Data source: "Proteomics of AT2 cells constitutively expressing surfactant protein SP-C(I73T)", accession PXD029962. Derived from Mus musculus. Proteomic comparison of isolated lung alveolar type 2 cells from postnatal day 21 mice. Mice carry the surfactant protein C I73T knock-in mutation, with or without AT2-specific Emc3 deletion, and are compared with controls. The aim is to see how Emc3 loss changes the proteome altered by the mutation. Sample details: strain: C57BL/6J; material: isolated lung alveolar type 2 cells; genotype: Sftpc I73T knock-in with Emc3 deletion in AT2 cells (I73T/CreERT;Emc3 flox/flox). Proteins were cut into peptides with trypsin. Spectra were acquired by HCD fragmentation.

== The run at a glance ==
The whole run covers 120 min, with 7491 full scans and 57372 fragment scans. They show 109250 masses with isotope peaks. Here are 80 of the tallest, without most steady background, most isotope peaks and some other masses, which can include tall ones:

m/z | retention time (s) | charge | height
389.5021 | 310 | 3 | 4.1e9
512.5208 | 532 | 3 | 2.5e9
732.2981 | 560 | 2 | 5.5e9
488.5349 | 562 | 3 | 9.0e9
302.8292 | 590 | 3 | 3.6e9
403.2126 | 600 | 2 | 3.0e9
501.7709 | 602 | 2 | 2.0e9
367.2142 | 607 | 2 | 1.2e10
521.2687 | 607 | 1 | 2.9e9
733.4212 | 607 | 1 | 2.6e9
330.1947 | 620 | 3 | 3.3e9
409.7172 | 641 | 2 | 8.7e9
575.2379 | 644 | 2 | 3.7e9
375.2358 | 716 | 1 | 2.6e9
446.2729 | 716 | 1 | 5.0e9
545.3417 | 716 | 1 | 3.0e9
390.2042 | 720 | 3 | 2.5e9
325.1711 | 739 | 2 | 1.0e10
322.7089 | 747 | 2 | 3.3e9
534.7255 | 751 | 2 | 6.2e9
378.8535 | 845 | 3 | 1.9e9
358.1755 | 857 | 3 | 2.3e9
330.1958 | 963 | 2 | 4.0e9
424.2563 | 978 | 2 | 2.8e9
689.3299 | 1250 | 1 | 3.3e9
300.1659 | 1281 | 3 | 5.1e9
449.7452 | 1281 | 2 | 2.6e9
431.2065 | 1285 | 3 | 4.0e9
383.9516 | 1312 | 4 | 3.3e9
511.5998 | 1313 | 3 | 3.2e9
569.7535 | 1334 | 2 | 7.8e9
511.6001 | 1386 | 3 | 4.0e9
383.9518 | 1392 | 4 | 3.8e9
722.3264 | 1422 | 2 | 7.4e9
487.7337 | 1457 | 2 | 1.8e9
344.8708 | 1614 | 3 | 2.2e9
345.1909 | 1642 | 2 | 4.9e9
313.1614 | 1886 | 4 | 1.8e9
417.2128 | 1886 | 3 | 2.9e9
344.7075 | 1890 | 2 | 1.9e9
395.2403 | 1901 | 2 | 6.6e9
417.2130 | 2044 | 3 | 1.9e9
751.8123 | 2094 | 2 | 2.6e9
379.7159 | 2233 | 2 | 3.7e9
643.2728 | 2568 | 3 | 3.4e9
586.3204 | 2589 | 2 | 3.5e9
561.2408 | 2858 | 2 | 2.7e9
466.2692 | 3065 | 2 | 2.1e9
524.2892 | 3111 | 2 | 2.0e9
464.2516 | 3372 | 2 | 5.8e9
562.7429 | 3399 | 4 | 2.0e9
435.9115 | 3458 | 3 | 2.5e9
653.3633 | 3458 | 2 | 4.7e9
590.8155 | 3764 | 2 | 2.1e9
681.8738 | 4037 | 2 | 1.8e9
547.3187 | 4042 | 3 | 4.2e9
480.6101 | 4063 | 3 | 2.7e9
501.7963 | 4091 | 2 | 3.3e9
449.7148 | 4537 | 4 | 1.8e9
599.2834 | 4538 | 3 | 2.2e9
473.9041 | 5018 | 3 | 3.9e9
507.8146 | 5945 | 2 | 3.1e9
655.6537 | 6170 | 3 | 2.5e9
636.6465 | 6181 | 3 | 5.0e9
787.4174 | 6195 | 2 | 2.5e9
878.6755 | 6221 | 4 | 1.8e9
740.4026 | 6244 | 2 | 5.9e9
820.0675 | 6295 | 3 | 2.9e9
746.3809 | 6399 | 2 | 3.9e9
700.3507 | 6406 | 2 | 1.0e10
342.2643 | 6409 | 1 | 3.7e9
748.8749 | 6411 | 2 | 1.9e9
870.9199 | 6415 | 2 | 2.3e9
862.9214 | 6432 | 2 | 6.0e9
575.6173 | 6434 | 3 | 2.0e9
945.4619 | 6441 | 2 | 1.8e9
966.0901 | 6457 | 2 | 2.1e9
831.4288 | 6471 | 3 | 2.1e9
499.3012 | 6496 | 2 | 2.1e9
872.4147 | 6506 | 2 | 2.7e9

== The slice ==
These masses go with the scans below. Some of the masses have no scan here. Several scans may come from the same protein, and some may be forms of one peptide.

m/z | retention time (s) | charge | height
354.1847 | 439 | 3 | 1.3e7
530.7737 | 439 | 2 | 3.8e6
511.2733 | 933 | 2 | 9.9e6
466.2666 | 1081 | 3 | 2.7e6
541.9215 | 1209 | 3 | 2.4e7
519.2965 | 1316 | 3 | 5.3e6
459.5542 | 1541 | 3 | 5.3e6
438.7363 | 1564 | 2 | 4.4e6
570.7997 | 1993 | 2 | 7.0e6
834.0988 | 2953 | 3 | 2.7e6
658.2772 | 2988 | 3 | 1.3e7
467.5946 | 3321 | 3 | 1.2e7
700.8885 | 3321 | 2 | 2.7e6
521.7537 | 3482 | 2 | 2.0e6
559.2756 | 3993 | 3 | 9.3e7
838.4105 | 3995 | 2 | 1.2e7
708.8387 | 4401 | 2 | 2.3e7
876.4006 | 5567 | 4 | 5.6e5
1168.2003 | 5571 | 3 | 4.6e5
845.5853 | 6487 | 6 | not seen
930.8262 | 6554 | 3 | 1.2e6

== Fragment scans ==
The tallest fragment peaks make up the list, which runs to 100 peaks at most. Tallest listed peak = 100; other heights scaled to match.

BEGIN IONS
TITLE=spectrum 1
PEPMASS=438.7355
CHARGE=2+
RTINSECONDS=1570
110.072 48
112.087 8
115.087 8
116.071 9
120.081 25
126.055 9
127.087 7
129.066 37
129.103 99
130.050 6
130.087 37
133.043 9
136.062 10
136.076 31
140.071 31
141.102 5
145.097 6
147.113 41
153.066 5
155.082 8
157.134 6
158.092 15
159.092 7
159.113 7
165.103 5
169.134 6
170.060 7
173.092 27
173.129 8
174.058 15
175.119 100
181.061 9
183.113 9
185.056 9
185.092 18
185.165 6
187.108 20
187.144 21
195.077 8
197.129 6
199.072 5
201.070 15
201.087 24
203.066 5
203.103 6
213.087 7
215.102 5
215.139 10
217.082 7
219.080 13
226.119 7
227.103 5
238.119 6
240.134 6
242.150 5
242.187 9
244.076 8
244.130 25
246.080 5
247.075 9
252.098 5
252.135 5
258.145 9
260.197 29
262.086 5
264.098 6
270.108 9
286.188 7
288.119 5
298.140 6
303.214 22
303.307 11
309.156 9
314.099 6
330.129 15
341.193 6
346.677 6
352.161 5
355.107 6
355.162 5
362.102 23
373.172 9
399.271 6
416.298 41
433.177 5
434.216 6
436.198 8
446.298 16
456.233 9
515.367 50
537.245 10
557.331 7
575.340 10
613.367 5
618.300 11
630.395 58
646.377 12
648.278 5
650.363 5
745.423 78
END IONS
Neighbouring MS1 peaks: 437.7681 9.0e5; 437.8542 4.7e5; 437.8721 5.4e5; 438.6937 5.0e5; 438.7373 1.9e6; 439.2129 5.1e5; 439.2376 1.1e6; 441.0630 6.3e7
Peak assignments: y1 +R at 175.119, y2 +K at 303.214, y3 +I at 416.298, y4 +V at 515.367, y5 +D at 630.395, y6 +D at 745.423, b2 +MD at 247.075, b3 +D at 362.102, y1-NH3 at 158.092, y2-NH3 at 286.188, y3-NH3 at 399.271, y5-NH3 at 613.367, a2 at 219.080, int DDV at 330.129, immonium R-NH3 at 112.087
Possible sequences: {"MDDVIKR": 0.99}

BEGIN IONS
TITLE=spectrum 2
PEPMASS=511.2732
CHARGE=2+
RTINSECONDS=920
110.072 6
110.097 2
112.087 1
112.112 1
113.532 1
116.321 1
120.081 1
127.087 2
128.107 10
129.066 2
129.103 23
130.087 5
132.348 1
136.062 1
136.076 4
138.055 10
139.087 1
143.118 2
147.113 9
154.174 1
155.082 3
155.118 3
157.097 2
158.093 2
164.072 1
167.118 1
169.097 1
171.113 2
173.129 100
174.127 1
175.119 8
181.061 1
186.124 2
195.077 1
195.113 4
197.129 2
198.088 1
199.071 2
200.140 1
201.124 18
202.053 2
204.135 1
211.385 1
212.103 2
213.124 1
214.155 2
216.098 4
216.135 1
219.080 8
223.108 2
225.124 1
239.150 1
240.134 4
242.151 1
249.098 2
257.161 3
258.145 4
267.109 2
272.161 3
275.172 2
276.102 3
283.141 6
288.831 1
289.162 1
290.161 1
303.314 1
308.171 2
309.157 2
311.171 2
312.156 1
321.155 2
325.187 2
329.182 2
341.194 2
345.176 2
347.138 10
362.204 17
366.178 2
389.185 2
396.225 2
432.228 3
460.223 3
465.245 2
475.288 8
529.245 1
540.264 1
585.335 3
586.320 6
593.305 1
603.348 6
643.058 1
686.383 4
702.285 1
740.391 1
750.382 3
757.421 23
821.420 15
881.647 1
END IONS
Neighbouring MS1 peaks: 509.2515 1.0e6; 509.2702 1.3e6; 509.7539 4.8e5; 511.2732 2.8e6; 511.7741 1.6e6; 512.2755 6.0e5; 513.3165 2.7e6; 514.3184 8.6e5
Peak assignments: y1 +K at 147.113, y2 +Q at 275.172, y3 +S at 362.204, y4 +I at 475.288, y5 +Q at 603.348, y6 +M(+15.99) at 750.382, y7 +A at 821.420, b2 +TV at 201.124, b3 +A at 272.161, y1-H2O at 129.103, y1-NH3 at 130.087, y2-H2O at 257.161, y2-NH3 at 258.145, y3-NH3 at 345.176, y5-H2O at 585.335, y5-NH3 at 586.320, y6-CH4SO at 686.383, y7-CH4SO at 757.421, b5-H2O at 529.245, a2 at 173.129, int VA-CO at 143.118, int VA at 171.113, int SQ-H2O at 198.088, int QI-CO at 214.155, int SQ at 216.098, int AM(+15.99) at 219.080, int QI at 242.151, int M(+15.99)Q at 276.102, int QIS-H2O at 311.171, int QIS at 329.182, int AM(+15.99)Q at 347.138, int M(+15.99)QI at 389.185, int AM(+15.99)QI at 460.223
Possible sequences: {"TVAM(+15.99)QISQK": 0.99}

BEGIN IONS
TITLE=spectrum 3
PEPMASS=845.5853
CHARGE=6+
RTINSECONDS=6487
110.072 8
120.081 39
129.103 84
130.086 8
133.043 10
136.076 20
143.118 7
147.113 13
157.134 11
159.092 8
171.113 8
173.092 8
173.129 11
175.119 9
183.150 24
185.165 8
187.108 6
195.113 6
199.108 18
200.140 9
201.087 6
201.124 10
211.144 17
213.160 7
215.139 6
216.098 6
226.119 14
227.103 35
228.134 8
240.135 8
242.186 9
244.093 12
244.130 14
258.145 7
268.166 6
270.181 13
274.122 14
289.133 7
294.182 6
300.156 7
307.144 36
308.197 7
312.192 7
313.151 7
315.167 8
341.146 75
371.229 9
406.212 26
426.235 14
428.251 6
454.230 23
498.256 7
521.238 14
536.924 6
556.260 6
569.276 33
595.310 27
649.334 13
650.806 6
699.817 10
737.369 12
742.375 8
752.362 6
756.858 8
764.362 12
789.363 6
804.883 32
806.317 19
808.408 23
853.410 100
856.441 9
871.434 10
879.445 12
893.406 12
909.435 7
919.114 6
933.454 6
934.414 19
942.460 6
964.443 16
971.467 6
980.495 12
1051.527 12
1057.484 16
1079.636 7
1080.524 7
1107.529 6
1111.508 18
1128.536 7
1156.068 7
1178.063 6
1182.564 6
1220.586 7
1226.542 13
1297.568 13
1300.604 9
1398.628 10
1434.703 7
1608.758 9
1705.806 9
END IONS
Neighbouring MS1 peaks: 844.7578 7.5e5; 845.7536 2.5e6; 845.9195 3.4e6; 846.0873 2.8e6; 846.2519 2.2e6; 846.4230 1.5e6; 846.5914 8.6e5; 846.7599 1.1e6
Peak assignments: no assignments
Possible sequences: no peptide assigned

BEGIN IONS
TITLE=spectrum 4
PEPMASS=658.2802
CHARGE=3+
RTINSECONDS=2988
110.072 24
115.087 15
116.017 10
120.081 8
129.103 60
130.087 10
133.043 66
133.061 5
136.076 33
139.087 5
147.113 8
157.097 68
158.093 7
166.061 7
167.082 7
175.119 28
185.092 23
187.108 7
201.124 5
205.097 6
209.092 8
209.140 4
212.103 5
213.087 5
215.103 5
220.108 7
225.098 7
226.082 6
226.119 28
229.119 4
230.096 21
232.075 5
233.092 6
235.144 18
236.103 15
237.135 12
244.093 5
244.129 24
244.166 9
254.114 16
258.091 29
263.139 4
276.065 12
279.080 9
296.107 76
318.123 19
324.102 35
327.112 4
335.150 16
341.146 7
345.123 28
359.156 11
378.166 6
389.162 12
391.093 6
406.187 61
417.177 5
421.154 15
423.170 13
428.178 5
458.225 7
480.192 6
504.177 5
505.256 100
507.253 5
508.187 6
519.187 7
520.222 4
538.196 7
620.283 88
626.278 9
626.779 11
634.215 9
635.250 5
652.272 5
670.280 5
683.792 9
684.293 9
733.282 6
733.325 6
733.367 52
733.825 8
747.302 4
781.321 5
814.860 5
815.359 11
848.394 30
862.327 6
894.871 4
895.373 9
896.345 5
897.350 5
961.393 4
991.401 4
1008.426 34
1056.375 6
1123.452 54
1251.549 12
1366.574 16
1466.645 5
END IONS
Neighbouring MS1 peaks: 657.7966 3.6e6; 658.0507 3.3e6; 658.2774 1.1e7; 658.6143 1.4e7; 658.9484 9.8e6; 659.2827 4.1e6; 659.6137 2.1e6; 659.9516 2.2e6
Peak assignments: y1 +R at 175.119, y2 +C(+57.02) at 335.150, y3 +A at 406.187, y4 +V at 505.256, y5 +D at 620.283, y6 +L at 733.367, y7 +D at 848.394, y8 +C(+57.02) at 1008.426, y9 +D at 1123.452, y10 +K at 1251.549, y10++ at 626.278, y11 +D at 1366.574, y11++ at 683.792, y12++ +V at 733.325, y13++ +Y at 814.860, y14++ +C(+57.02) at 894.871, b2 +SP at 185.092, b3 +C(+57.02) at 345.123, b4 +Y at 508.187, y1-NH3 at 158.093, y2-NH3 at 318.123, y3-NH3 at 389.162, y8-NH3 at 991.401, b2-H2O at 167.082, b3-H2O at 327.112, b7-NH3++ at 417.177, a2 at 157.097, a4 at 480.192, precursor-H2O+++ at 652.272, int VD-CO at 187.108, int DL-CO at 201.124, int VD at 215.103, int DL at 229.119, int PC(+57.02)-CO at 230.096, int AC(+57.02) at 232.075, int YV-CO at 235.144, int DK at 244.129, int PC(+57.02) at 258.091, int YV at 263.139, int DC(+57.02) at 276.065, int C(+57.02)Y-CO at 296.107, int C(+57.02)Y at 324.102, int DKD at 359.156, int YVD at 378.166, int DC(+57.02)D at 391.093, int PC(+57.02)Y at 421.154, int C(+57.02)YV at 423.170, int VDKD at 458.225, int DC(+57.02)DL at 504.177, int DKDC(+57.02) at 519.187, int PC(+57.02)YV at 520.222, int C(+57.02)YVD at 538.196, int PC(+57.02)YVD at 635.250, immonium C(cam) at 133.043, immonium Y at 136.076, y10++ 13C at 626.779, y11++ 13C at 684.293, y12++ 13C at 733.825, y14++ 13C at 895.373
Possible sequences: {"SPC(+57.02)YVDKDC(+57.02)DLDVAC(+57.02)R": 0.99}

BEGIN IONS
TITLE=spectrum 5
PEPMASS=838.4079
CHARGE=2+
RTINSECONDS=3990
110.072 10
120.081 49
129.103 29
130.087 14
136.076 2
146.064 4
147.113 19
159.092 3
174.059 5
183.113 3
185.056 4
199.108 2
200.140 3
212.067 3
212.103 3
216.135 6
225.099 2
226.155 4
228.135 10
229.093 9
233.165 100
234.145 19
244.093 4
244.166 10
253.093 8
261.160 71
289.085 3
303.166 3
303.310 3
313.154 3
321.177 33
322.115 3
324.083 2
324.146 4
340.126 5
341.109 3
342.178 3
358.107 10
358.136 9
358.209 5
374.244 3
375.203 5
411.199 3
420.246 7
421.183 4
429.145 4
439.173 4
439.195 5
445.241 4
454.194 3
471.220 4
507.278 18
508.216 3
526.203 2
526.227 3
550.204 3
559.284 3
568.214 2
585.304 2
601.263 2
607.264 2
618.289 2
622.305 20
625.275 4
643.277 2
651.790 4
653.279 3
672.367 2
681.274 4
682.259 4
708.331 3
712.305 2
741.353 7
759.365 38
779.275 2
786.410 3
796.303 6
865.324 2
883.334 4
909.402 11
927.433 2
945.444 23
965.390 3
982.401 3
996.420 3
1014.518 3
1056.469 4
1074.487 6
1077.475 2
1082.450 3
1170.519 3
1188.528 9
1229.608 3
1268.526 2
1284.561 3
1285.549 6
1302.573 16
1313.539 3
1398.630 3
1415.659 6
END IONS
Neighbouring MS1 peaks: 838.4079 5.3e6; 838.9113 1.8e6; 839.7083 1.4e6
Peak assignments: y1 +K at 147.113, y2 +S at 234.145, y3 +S at 321.177, y4 +V at 420.246, y5 +S at 507.278, y6 +D at 622.305, y7 +H at 759.365, y8 +W at 945.444, y9 +E at 1074.487, y10 +N at 1188.528, y11 +N at 1302.573, y11++ at 651.790, y12 +I at 1415.659, y12++ at 708.331, b2 +IF at 261.160, b3 +I at 374.244, y1-H2O at 129.103, y1-NH3 at 130.087, y2-H2O at 216.135, y3-H2O at 303.166, y7-H2O at 741.353, y8-H2O at 927.433, y9-H2O at 1056.469, y10-H2O at 1170.519, y11-H2O at 1284.561, y11-NH3 at 1285.549, y11-NH3++ at 643.277, y12-NH3 at 1398.630, b5-NH3 at 585.304, a2 at 233.165, int IN-CO at 200.140, int HD-CO at 225.099, int IN at 228.135, int NN at 229.093, int NE at 244.093, int HD at 253.093, int HDS-H2O at 322.115, int WH at 324.146, int HDS at 340.126, int INN at 342.178, int NNE at 358.136, int FIN at 375.203, int WHD at 439.173, int HDSV at 439.195, int INNE at 471.220, int WHDS at 526.203, int EWHD at 568.214, immonium H at 110.072, immonium F at 120.081, immonium W at 159.092
Possible sequences: {"IFINNEWHDSVSSK": 0.99}

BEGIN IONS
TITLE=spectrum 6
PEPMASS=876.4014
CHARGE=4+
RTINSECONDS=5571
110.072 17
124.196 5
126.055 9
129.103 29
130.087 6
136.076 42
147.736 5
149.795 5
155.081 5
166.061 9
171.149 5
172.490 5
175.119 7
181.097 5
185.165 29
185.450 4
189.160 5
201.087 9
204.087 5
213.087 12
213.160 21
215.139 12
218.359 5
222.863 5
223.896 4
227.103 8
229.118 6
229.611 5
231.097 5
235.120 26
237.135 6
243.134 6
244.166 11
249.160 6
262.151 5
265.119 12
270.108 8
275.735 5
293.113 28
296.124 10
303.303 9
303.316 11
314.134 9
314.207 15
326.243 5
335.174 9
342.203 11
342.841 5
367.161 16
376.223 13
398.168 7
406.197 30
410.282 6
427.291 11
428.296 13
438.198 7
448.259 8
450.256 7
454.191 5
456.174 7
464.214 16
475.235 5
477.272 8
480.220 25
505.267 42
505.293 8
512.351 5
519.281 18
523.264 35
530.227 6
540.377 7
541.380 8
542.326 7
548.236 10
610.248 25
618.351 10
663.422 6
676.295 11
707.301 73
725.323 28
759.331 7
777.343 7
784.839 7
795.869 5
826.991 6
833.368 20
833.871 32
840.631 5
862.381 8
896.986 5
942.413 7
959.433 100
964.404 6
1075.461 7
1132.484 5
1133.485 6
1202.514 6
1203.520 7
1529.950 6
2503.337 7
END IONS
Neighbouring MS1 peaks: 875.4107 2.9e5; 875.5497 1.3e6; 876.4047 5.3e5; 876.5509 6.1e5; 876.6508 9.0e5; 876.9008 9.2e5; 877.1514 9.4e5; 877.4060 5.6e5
Peak assignments: y1 +R at 175.119, y2 +S at 262.151, y4 +FN at 523.264, y6 +SD at 725.323, y7 +H at 862.381, y8 +P at 959.433, y8++ at 480.220, y11 +AGD at 1202.514, y15++ at 784.839, y16++ +P at 833.368, b2 +VL at 213.160, b3 +Y at 376.223, b4 +E at 505.267, b5 +I at 618.351, y8-NH3 at 942.413, a2 at 185.165, a4 at 477.272, int PG at 155.081, int AE at 201.087, int PD at 213.087, int EI-CO at 215.139, int EP at 227.103, int TE at 231.097, int PH at 235.120, int EI at 243.134, int TY at 265.119, int GPD at 270.108, int YE at 293.113, int PDT-H2O at 296.124, int PDT at 314.134, int PGPD at 367.161, int LYE at 406.197, int PGPDA at 438.198, int PDAGD at 456.174, int TYAQ at 464.214, int LYEI at 519.281, int PDTYA at 548.236, int PDTYAQ at 676.295, immonium H at 110.072, immonium Y at 136.076, y16++ 13C at 833.871, y11 13C at 1203.520
Possible sequences: {"VLYEIPDTYAQTEGGAEPPGPDAGDPHSDFNSR": 0.90}

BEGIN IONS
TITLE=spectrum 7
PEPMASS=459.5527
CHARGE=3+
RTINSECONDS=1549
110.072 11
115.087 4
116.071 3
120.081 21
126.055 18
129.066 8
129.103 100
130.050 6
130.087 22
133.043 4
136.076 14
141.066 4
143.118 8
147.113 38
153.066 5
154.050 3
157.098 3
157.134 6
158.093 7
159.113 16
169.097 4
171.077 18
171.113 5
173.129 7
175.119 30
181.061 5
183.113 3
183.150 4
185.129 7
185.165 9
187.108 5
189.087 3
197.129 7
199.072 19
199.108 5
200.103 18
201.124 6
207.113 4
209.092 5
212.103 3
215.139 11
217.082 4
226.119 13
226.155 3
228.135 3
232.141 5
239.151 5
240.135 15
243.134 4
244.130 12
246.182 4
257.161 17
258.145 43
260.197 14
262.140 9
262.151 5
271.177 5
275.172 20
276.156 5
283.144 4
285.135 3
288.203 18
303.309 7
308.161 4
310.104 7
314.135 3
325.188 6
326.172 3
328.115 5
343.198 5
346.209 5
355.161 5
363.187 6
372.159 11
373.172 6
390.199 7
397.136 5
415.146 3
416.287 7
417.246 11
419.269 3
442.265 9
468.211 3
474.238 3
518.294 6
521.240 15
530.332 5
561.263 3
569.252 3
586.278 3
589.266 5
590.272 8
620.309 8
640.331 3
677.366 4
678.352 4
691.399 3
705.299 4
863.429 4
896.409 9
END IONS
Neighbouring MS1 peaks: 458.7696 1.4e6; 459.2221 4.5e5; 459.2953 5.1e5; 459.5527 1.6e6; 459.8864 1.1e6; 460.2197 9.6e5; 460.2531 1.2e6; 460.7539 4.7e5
Peak assignments: y1 +K at 147.113, y2 +Q at 275.172, y3 +D at 390.199, y4 +M at 521.240, y5 +V at 620.309, y7 +DK at 863.429, b2 +ES at 217.082, b3 +E(-18.01) at 328.115, b4 +S at 415.146, y1-H2O at 129.103, y1-NH3 at 130.087, y2-H2O at 257.161, y2-NH3 at 258.145, y3-NH3 at 373.172, b2-H2O at 199.072, b3-H2O at 310.104, b4-H2O at 397.136, a2 at 189.087, int VDK at 343.198, int VDKV at 442.265, int DKVM at 474.238
Possible sequences: {"ESE(-18.01)SVDKVMDQK": 0.35, "ES(-18.01)ESVDKVMDQK": 0.30, "E(-18.01)SESVDKVMDQK": 0.20, "ESES(-18.01)VDKVMDQK": 0.05}

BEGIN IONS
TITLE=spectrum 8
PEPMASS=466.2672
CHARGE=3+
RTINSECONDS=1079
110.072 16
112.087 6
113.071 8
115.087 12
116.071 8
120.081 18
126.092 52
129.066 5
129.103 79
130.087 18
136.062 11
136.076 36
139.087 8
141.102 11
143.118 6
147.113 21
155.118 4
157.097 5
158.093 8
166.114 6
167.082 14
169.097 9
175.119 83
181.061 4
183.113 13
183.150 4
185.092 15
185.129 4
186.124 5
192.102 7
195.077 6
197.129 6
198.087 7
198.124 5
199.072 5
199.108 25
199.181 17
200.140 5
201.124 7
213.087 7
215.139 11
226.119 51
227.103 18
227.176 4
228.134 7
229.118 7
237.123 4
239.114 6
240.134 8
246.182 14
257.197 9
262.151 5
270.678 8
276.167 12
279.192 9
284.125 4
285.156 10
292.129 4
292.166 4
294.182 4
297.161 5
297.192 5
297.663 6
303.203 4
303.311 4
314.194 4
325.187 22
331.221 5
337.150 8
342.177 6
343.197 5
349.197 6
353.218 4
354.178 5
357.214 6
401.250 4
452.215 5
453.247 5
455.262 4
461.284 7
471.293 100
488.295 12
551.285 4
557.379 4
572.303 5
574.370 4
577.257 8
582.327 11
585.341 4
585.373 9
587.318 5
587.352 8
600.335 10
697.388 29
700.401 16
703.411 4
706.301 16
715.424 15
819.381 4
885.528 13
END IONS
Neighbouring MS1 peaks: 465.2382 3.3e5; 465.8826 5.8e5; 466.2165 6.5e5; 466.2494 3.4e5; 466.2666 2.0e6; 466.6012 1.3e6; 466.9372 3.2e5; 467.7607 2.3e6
Peak assignments: y1 +K at 147.113, y2 +V at 246.182, y4 +PQ at 471.293, y5 +E at 600.335, y6 +P at 697.388, y6++ at 349.197, b2 +KK at 257.197, b2++ at 129.103, b4 +GS at 401.250, b6 +AL at 585.373, b7 +D at 700.401, y1-NH3 at 130.087, y3-NH3 at 357.214, y5-H2O at 582.327, b3-NH3 at 297.192, b5-NH3 at 455.262, b5-NH3++ at 228.134, a6 at 557.379, int PQV at 325.187, int PEPQ at 452.215, int PEPQV at 551.285
Possible sequences: {"KKGSALDPEPQVK": 0.99}

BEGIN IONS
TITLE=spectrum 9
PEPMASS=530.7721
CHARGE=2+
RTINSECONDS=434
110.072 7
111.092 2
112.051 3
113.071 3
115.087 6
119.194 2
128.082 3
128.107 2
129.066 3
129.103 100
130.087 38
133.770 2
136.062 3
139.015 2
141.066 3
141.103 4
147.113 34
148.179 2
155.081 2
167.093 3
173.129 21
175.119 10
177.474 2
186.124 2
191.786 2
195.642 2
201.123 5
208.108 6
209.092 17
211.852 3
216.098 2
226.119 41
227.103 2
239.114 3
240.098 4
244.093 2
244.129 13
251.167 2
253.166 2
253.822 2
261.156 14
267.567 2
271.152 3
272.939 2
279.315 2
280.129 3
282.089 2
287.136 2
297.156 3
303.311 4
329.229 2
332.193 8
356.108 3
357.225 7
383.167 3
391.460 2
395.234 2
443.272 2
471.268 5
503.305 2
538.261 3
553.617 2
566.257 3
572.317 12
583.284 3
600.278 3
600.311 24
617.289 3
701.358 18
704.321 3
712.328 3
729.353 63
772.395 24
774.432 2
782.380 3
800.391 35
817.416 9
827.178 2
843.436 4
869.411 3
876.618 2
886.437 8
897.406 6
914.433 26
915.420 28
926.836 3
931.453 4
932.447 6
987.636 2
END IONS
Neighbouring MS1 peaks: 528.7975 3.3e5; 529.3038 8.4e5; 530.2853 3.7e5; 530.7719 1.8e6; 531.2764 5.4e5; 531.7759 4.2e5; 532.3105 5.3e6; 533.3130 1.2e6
Peak assignments: y1 +K at 147.113, y2 +N at 261.156, y3 +A at 332.193, y6 +NEE at 704.321, b2 +SL at 201.123, b3 +R at 357.225, b4 +N at 471.268, b5 +E at 600.311, b6 +E at 729.353, b7 +A at 800.391, b8 +N at 914.433, y1-H2O at 129.103, y1-NH3 at 130.087, y2-NH3 at 244.129, b5-NH3 at 583.284, b6-NH3 at 712.328, b7-H2O at 782.380, b8-NH3 at 897.406, a2 at 173.129, a3 at 329.229, a4 at 443.272, a5 at 572.317, a6 at 701.358, a7 at 772.395, a8 at 886.437, int NE-CO at 216.098, int NE at 244.093, int RN at 271.152
Possible sequences: {"SLRNEEANK": 0.99}

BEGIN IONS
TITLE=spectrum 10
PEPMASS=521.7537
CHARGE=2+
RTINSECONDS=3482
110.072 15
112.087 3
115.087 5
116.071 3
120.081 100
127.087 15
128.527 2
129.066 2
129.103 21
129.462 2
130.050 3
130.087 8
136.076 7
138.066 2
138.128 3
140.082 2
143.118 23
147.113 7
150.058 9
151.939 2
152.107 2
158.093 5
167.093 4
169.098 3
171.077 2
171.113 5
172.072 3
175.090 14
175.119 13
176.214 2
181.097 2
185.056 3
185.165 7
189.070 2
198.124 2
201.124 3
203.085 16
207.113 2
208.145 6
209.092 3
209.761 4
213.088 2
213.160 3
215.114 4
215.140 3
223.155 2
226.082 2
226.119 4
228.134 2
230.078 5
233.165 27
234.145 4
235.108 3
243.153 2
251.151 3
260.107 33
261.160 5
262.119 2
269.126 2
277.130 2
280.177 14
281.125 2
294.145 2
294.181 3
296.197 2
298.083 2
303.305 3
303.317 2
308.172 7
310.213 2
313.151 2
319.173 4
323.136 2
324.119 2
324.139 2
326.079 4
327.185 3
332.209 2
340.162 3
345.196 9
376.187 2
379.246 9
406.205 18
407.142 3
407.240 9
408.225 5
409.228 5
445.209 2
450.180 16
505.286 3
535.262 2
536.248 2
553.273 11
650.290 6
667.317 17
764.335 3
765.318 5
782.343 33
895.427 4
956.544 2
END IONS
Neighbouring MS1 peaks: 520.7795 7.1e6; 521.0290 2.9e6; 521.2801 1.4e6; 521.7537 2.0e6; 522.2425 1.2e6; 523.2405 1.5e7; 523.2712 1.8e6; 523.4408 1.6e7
Peak assignments: y1 +R at 175.119, y3 +SG at 319.173, y4 +S at 406.205, y5 +F at 553.273, y6 +N at 667.317, y7 +D at 782.343, y8 +L at 895.427, b2 +FL at 261.160, b3 +D at 376.187, y1-NH3 at 158.093, y2-NH3 at 215.114, y5-H2O at 535.262, y5-NH3 at 536.248, y6-NH3 at 650.290, y7-H2O at 764.335, y7-NH3 at 765.318, a2 at 233.165, immonium R-NH3 at 112.087, immonium F at 120.081
Possible sequences: {"FLDNFSSGR": 0.99}

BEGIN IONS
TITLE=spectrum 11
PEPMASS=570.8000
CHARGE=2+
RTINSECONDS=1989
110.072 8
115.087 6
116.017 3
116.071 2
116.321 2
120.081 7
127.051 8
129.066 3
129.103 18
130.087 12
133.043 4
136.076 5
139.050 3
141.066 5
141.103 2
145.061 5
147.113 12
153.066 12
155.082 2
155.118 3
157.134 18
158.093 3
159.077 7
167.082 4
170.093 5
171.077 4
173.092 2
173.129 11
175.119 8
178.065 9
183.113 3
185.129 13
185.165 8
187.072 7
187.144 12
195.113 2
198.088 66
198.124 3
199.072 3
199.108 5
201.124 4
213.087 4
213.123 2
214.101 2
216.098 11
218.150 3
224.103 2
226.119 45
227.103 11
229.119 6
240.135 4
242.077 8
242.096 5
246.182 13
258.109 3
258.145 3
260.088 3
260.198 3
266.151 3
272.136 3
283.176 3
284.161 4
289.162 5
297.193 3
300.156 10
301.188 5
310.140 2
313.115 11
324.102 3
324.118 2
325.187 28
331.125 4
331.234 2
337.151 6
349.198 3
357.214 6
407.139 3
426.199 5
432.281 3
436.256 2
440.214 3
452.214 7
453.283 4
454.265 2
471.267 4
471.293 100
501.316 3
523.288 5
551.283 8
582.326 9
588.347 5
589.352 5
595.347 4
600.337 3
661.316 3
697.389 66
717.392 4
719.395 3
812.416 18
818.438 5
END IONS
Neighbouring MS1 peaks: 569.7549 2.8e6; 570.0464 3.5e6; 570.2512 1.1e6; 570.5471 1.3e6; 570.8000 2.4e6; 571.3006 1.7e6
Relative to scan 8, this peptide measures about 256.19 Da lighter. The peaks in common include scan 8's y1, y2, y4, y5, y6 and y6++. Shifted by that mass: scan 8's b4 to 145.061 (b2 here).
Peak assignments: y1 +K at 147.113, y2 +V at 246.182, y4 +PQ at 471.293, y5 +E at 600.337, y6 +P at 697.389, y6++ at 349.198, y7 +D at 812.416, b2 +GS at 145.061, b3 +A at 216.098, y1-H2O at 129.103, y1-NH3 at 130.087, y3-NH3 at 357.214, y4-H2O at 453.283, y4-NH3 at 454.265, y5-H2O at 582.326, b2-H2O at 127.051, b3-H2O at 198.088, b5-H2O at 426.199, int SA-H2O at 141.066, int AL-CO at 157.134, int SA at 159.077, int AL at 185.129, int PQ-CO at 198.124, int PE-CO at 199.108, int LD-CO at 201.124, int DP at 213.087, int PQ at 226.119, int PE at 227.103, int LD at 229.119, int ALD at 300.156, int PQV at 325.187, int PEPQ at 452.214, int PEPQV at 551.283
Possible sequences: {"GSALDPEPQVK": 0.99}
Likely also present: C(+57.02)C(+57.02)TESLVNR [z=2] - y1 at 175.119, y2 at 289.162, y4 at 501.316, y5 at 588.347, y6 at 717.392, y7 at 818.438

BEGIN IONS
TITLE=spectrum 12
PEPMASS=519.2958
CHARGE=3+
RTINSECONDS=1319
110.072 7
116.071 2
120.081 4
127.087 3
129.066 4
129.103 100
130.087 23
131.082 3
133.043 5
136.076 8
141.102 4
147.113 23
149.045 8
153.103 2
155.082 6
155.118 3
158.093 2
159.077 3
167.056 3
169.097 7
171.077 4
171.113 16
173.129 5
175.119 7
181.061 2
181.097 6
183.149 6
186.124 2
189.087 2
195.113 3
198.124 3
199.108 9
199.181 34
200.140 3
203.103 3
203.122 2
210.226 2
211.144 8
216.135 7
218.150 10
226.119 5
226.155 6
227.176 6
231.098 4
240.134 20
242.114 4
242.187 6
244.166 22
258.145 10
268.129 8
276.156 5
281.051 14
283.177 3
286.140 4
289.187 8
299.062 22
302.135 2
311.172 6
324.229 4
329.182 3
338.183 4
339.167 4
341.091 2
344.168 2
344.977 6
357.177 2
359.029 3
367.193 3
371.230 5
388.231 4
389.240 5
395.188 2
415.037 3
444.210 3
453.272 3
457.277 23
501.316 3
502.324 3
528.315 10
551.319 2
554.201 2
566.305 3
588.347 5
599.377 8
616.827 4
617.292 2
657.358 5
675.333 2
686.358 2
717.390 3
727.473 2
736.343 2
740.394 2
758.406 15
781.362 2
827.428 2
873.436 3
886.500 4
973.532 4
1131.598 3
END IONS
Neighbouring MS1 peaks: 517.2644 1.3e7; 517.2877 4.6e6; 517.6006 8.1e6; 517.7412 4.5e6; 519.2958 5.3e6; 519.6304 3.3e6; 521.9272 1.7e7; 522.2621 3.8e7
Peak assignments: y1 +K at 147.113, y2 +A at 218.150, y3 +A at 289.187, y5 +PA at 457.277, y6 +A at 528.315, y7 +E at 657.358, y7++ at 329.182, y8 +T at 758.406, y9 +K at 886.500, y10 +S at 973.532, y12 +SA at 1131.598, y12++ at 566.305, y13++ +T at 616.827, b2 +II at 227.176, b3 +P at 324.229, y1-H2O at 129.103, y1-NH3 at 130.087, y2-H2O at 200.140, y8-H2O at 740.394, a2 at 199.181, int APA at 240.134, int PTS-H2O at 268.129, int PTS at 286.140, int TEA at 302.135, int APAA at 311.172, int PTSA at 357.177, int PTSAS at 444.210
Possible sequences: {"IIPTSASKTEAPAAAK": 0.99}

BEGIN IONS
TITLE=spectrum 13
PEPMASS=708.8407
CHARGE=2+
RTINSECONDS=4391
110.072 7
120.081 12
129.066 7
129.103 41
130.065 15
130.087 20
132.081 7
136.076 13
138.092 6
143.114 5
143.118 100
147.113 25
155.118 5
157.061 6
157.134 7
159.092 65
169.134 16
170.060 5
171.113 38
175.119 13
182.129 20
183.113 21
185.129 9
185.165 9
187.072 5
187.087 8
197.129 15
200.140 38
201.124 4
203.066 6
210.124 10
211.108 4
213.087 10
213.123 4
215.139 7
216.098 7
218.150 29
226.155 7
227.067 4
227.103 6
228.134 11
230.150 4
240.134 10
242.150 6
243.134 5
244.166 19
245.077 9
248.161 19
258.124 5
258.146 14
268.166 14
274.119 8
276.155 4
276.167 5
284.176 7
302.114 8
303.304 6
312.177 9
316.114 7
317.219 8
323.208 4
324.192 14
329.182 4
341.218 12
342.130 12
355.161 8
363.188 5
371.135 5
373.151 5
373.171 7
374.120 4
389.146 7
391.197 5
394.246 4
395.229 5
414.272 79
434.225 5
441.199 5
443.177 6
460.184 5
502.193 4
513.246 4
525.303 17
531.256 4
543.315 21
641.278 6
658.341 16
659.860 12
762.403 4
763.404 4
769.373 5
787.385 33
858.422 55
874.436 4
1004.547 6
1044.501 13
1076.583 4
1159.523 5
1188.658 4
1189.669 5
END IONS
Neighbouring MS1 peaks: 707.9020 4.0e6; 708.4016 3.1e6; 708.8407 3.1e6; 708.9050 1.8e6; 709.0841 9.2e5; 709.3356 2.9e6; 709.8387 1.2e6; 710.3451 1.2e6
Peak assignments: y1 +K at 147.113, y2 +A at 218.150, y3 +V at 317.219, y4 +P at 414.272, y5 +E at 543.315, y6 +D at 658.341, y7 +E at 787.385, y8 +A at 858.422, y9 +W at 1044.501, y10 +D at 1159.523, b2 +GL at 171.113, b3 +S at 258.146, b4 +D at 373.171, y1-H2O at 129.103, y1-NH3 at 130.087, y2-H2O at 200.140, y2-NH3 at 201.124, y5-H2O at 525.303, y7-H2O at 769.373, b3-H2O at 240.134, b4-H2O at 355.161, a2 at 143.118, a3 at 230.150, int PV-CO at 169.134, int PV at 197.129, int SD at 203.066, int ED-H2O at 227.067, int EP at 227.103, int ED at 245.077, int WA at 258.124, int PVA at 268.166, int DW-CO at 274.119, int DW at 302.114, int AED at 316.114, int DEP at 342.130, int SDW-H2O at 371.135, int DWA at 373.151, int EDE at 374.120, int SDW at 389.146, int DEPV at 441.199, int SDWA at 460.184, int DWAE at 502.193, immonium W at 159.092
Possible sequences: {"GLSDWAEDEPVAK": 0.99}

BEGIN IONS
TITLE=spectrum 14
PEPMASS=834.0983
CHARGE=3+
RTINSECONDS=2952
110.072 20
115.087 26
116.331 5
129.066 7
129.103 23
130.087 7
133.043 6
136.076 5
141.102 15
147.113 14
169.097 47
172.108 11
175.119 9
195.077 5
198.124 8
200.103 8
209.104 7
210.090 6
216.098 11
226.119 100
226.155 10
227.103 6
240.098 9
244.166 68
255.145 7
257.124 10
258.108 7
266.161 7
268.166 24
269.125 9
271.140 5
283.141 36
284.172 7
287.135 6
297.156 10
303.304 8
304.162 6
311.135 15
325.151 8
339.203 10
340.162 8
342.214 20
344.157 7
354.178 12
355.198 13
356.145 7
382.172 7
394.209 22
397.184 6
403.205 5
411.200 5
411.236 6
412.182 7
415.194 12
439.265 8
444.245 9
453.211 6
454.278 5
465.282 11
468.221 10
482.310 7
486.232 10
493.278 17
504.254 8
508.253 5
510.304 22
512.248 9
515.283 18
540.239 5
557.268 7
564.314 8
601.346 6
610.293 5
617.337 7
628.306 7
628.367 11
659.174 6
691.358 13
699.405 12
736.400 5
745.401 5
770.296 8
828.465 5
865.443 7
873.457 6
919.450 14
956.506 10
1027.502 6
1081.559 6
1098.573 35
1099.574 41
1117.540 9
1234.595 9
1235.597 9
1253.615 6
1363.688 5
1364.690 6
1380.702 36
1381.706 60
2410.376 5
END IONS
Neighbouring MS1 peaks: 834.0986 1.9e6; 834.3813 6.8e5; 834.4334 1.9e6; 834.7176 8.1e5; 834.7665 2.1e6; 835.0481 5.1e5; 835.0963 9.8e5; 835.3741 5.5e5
Peak assignments: y1 +K at 147.113, y2 +H at 284.172, y4 +VA at 454.278, y5 +F at 601.346, y7 +GS at 745.401, y8 +Q at 873.457, y10 +PQ at 1098.573, y13 +PGQ at 1380.702, b3 +ASQ at 287.135, b4 +Q at 415.194, b5 +A at 486.232, b6 +A at 557.268, b7 +A at 628.306, y1-H2O at 129.103, y1-NH3 at 130.087, y2-H2O at 266.161, y13-NH3 at 1363.688, b3-H2O at 269.125, b4-H2O at 397.184, b5-H2O at 468.221, b6-NH3 at 540.239, b7-H2O at 610.293, immonium H at 110.072, y10 13C at 1099.574, y13-NH3 13C at 1364.690, y13 13C at 1381.706
Possible sequences: {"ASQQAAAPQPAVPGQPQQGSFVAHK": 0.99}

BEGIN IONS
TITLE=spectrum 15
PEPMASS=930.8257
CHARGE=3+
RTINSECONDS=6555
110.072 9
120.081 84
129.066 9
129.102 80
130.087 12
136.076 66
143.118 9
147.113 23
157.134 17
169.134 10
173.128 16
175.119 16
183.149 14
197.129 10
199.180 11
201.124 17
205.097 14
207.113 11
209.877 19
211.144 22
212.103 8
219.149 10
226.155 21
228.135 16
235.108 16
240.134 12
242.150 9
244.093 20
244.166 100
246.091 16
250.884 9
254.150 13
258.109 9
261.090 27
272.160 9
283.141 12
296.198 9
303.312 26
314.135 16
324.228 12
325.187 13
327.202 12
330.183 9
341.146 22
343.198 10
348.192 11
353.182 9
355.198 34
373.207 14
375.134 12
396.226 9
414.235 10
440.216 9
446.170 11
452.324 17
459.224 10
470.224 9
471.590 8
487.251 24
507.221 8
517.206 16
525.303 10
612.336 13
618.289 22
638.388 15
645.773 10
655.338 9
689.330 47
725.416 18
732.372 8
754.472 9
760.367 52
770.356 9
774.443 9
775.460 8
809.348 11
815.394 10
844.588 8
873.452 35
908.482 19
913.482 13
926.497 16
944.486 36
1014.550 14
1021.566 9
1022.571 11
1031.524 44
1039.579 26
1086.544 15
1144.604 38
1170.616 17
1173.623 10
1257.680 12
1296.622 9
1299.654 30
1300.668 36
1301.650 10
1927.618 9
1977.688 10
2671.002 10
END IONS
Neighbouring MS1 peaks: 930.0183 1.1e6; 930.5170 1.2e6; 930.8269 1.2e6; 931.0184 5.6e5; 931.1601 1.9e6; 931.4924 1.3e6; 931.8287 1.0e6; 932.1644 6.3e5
Peak assignments: y1 +K at 147.113, y2 +P at 244.166, y3 +E at 373.207, y4 +N at 487.251, y5 +M at 618.289, y6 +A at 689.330, y7 +A at 760.367, y8 +I at 873.452, y9 +A at 944.486, y10 +S at 1031.524, y11 +L at 1144.604, y12 +I at 1257.680, b6 at 612.336, b7 +L at 725.416, b10 +GGS at 926.497, b11 +L at 1039.579, b12 +M at 1170.616, b13 +E at 1299.654, y1-H2O at 129.102, y1-NH3 at 130.087, y2-H2O at 226.155, y3-H2O at 355.198, y4-NH3 at 470.224, b10-H2O at 908.482, b11-H2O at 1021.566, int SL-CO at 173.128, int PL-CO at 183.149, int SL at 201.124, int YA-CO at 207.113, int PL at 211.144, int LGG at 228.135, int YA at 235.108, int NE at 244.093, int MN at 246.091, int LSA-H2O at 254.150, int ME at 261.090, int LSA at 272.160, int PLL at 324.228, int AIAA at 327.202, int NEP at 341.146, int SAIA at 343.198, int YAI at 348.192, int MNE at 375.134, int AMNE at 446.170, int KPLL at 452.324, int PLLGGS at 525.303, immonium Y at 136.076, b11-H2O 13C at 1022.571, b13 13C at 1300.668
Possible sequences: {"SGEKPLLGGSLMEYAILSAIAAMNEPK": 0.99}

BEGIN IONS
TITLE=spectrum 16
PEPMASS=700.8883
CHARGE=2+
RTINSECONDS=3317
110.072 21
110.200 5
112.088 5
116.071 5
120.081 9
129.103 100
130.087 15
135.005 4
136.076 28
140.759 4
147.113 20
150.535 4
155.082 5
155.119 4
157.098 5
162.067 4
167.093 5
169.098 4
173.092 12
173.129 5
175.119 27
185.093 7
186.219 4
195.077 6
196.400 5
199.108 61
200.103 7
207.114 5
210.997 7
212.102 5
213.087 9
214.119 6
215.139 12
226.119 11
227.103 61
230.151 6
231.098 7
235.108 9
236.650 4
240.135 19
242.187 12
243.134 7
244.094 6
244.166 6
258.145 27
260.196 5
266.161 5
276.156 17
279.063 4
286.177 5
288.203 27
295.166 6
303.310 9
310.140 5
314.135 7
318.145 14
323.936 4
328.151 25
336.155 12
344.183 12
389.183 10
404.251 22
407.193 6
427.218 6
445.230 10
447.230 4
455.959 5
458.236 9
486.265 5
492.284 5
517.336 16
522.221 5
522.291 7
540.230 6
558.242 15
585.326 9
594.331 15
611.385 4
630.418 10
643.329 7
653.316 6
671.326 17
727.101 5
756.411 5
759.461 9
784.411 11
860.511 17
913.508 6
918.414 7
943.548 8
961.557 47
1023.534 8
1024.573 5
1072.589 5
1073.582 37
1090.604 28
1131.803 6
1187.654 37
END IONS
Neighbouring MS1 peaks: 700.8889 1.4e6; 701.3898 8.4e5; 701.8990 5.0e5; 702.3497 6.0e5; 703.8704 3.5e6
Peak assignments: y1 +K at 147.113, y2 +E at 276.156, y3 +K at 404.251, y4 +L at 517.336, y5 +L at 630.418, y6 +E at 759.461, y7 +T at 860.511, y8 +T at 961.557, y9 +E at 1090.604, y10 +P at 1187.654, y10++ at 594.331, b3 +GGV at 214.119, y1-H2O at 129.103, y1-NH3 at 130.087, y2-H2O at 258.145, y8-H2O at 943.548, y9-H2O at 1072.589, y9-NH3 at 1073.582, y10-H2O++ at 585.326, int PET-H2O at 310.140, int PET at 328.151, int TEL at 344.183, int VPET at 427.218, int TTEL at 445.230, int PETTE at 558.242, int PETTEL at 671.326
Possible sequences: {"GGVPETTELLKEK": 0.99}

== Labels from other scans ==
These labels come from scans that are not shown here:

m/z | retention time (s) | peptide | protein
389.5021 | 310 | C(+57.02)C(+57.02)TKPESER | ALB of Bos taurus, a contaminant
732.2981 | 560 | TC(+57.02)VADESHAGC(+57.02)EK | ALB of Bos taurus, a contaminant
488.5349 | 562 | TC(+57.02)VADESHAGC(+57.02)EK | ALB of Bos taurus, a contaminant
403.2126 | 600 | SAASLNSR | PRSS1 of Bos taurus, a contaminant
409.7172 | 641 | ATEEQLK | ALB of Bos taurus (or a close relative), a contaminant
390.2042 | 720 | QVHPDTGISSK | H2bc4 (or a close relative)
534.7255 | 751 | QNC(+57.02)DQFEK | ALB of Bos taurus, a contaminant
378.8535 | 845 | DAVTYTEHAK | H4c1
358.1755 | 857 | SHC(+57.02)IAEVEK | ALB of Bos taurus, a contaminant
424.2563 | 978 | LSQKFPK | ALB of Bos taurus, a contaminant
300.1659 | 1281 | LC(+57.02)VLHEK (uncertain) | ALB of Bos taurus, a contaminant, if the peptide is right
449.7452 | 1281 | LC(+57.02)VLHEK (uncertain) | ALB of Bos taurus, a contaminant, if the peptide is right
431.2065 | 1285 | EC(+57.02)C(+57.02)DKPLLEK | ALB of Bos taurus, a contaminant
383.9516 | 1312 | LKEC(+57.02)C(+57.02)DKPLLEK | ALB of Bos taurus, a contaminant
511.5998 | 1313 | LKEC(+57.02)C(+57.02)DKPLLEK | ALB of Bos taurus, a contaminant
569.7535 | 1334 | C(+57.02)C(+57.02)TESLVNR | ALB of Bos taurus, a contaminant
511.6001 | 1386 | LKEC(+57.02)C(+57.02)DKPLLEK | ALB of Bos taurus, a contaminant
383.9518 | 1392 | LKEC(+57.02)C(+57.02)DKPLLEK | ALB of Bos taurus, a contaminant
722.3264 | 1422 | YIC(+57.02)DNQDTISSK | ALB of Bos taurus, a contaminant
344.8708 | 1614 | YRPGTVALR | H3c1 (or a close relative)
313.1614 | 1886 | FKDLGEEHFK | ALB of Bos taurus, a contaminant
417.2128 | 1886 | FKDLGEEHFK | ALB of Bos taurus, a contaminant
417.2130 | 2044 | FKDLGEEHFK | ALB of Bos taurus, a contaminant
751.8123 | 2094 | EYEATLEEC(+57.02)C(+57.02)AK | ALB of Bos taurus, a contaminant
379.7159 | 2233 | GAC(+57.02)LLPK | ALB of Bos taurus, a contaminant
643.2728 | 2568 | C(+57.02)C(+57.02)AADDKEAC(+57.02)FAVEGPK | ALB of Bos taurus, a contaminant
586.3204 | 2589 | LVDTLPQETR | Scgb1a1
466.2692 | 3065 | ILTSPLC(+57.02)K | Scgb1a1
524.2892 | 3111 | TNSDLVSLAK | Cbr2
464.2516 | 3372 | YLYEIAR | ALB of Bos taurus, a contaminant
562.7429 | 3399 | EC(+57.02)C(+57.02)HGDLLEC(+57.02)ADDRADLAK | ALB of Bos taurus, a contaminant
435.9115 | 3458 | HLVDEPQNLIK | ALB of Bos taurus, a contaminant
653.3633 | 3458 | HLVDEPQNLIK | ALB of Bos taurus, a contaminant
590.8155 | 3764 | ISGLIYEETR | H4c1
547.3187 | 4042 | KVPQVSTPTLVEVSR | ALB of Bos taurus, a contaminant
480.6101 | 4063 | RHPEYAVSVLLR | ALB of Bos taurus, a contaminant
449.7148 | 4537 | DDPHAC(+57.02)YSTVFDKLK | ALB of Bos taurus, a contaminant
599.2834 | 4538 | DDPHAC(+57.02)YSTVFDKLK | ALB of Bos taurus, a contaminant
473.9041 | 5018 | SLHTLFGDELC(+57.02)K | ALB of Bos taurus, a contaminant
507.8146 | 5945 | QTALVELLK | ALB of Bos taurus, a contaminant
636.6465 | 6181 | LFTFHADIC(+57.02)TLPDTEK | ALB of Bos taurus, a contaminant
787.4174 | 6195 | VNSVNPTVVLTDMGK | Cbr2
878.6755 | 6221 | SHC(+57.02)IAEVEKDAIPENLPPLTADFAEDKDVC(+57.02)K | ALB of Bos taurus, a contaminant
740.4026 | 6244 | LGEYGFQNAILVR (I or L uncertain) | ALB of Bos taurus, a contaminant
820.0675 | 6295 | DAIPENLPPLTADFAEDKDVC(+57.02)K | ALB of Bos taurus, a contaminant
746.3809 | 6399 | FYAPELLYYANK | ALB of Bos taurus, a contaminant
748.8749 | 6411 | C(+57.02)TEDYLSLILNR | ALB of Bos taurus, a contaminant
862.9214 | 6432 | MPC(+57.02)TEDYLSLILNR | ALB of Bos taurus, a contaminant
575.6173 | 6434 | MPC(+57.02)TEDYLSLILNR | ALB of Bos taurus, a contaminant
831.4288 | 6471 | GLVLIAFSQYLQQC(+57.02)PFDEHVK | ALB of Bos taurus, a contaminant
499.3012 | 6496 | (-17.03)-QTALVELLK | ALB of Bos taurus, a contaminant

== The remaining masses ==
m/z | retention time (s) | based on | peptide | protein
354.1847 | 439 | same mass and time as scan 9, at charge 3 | SLRNEEANK | Aldh3a1
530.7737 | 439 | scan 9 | SLRNEEANK | Aldh3a1
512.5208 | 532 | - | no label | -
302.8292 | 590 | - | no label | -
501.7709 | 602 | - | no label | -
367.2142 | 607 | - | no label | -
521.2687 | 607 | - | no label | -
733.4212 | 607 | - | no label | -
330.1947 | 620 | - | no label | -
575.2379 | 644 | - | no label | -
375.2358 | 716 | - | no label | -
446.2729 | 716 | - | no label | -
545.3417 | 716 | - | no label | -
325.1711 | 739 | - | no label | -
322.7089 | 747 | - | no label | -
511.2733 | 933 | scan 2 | TVAM(+15.99)QISQK | Aldh1a7
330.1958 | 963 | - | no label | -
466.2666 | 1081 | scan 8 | KKGSALDPEPQVK | Hp1bp3
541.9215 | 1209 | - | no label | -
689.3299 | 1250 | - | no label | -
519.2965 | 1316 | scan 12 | IIPTSASKTEAPAAAK | Vapb
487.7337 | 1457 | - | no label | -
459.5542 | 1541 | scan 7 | ESE(-18.01)SVDKVMDQK (site uncertain) | Hnrnpd
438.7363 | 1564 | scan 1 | MDDVIKR | Aldh1a7
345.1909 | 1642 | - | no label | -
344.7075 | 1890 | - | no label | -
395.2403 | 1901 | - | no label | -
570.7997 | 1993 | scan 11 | GSALDPEPQVK | Hp1bp3
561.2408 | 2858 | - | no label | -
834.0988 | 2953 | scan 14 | ASQQAAAPQPAVPGQPQQGSFVAHK | Zc3h18
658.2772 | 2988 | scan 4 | SPC(+57.02)YVDKDC(+57.02)DLDVAC(+57.02)R | Aldh3a1
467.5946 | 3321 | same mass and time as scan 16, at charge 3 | GGVPETTELLKEK | Aldh3a1
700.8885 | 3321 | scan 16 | GGVPETTELLKEK | Aldh3a1
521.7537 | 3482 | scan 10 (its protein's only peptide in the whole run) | FLDNFSSGR | Ppcs (rests on one peptide)
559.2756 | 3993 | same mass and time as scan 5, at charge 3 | IFINNEWHDSVSSK | Aldh1a7
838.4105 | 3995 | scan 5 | IFINNEWHDSVSSK | Aldh1a7
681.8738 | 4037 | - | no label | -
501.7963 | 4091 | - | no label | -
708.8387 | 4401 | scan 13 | GLSDWAEDEPVAK | Aldh3a1
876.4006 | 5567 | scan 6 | VLYEIPDTYAQTEGGAEPPGPDAGDPHSDFNSR | Prr15l
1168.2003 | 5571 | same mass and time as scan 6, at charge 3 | VLYEIPDTYAQTEGGAEPPGPDAGDPHSDFNSR | Prr15l
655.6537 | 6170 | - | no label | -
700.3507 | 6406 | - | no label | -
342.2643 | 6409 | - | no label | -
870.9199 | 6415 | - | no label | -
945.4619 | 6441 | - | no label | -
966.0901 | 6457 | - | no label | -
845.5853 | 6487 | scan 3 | no label | -
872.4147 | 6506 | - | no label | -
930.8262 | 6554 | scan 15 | SGEKPLLGGSLMEYAILSAIAAMNEPK | Hp1bp3

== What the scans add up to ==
- Scans 1, 2 and 5: 3 peptides of Aldehyde dehydrogenase, cytosolic 1 (Aldh1a7, O35945). These scans cover residues 23-36, 414-420 and 491-499 of its 501 residues.
- Scans 4, 9, 13 and 16: 4 peptides of Aldehyde dehydrogenase, dimeric NADP-preferring (Aldh3a1, P47739). These scans cover residues 77-89, 168-180, 215-230 and 432-440 of its 453 residues.
- Scans 8, 11 and 15: 3 peptides of Heterochromatin protein 1-binding protein 3 (Hp1bp3, Q3TEA8). These scans cover residues 246-258 and 331-357 of its 554 residues.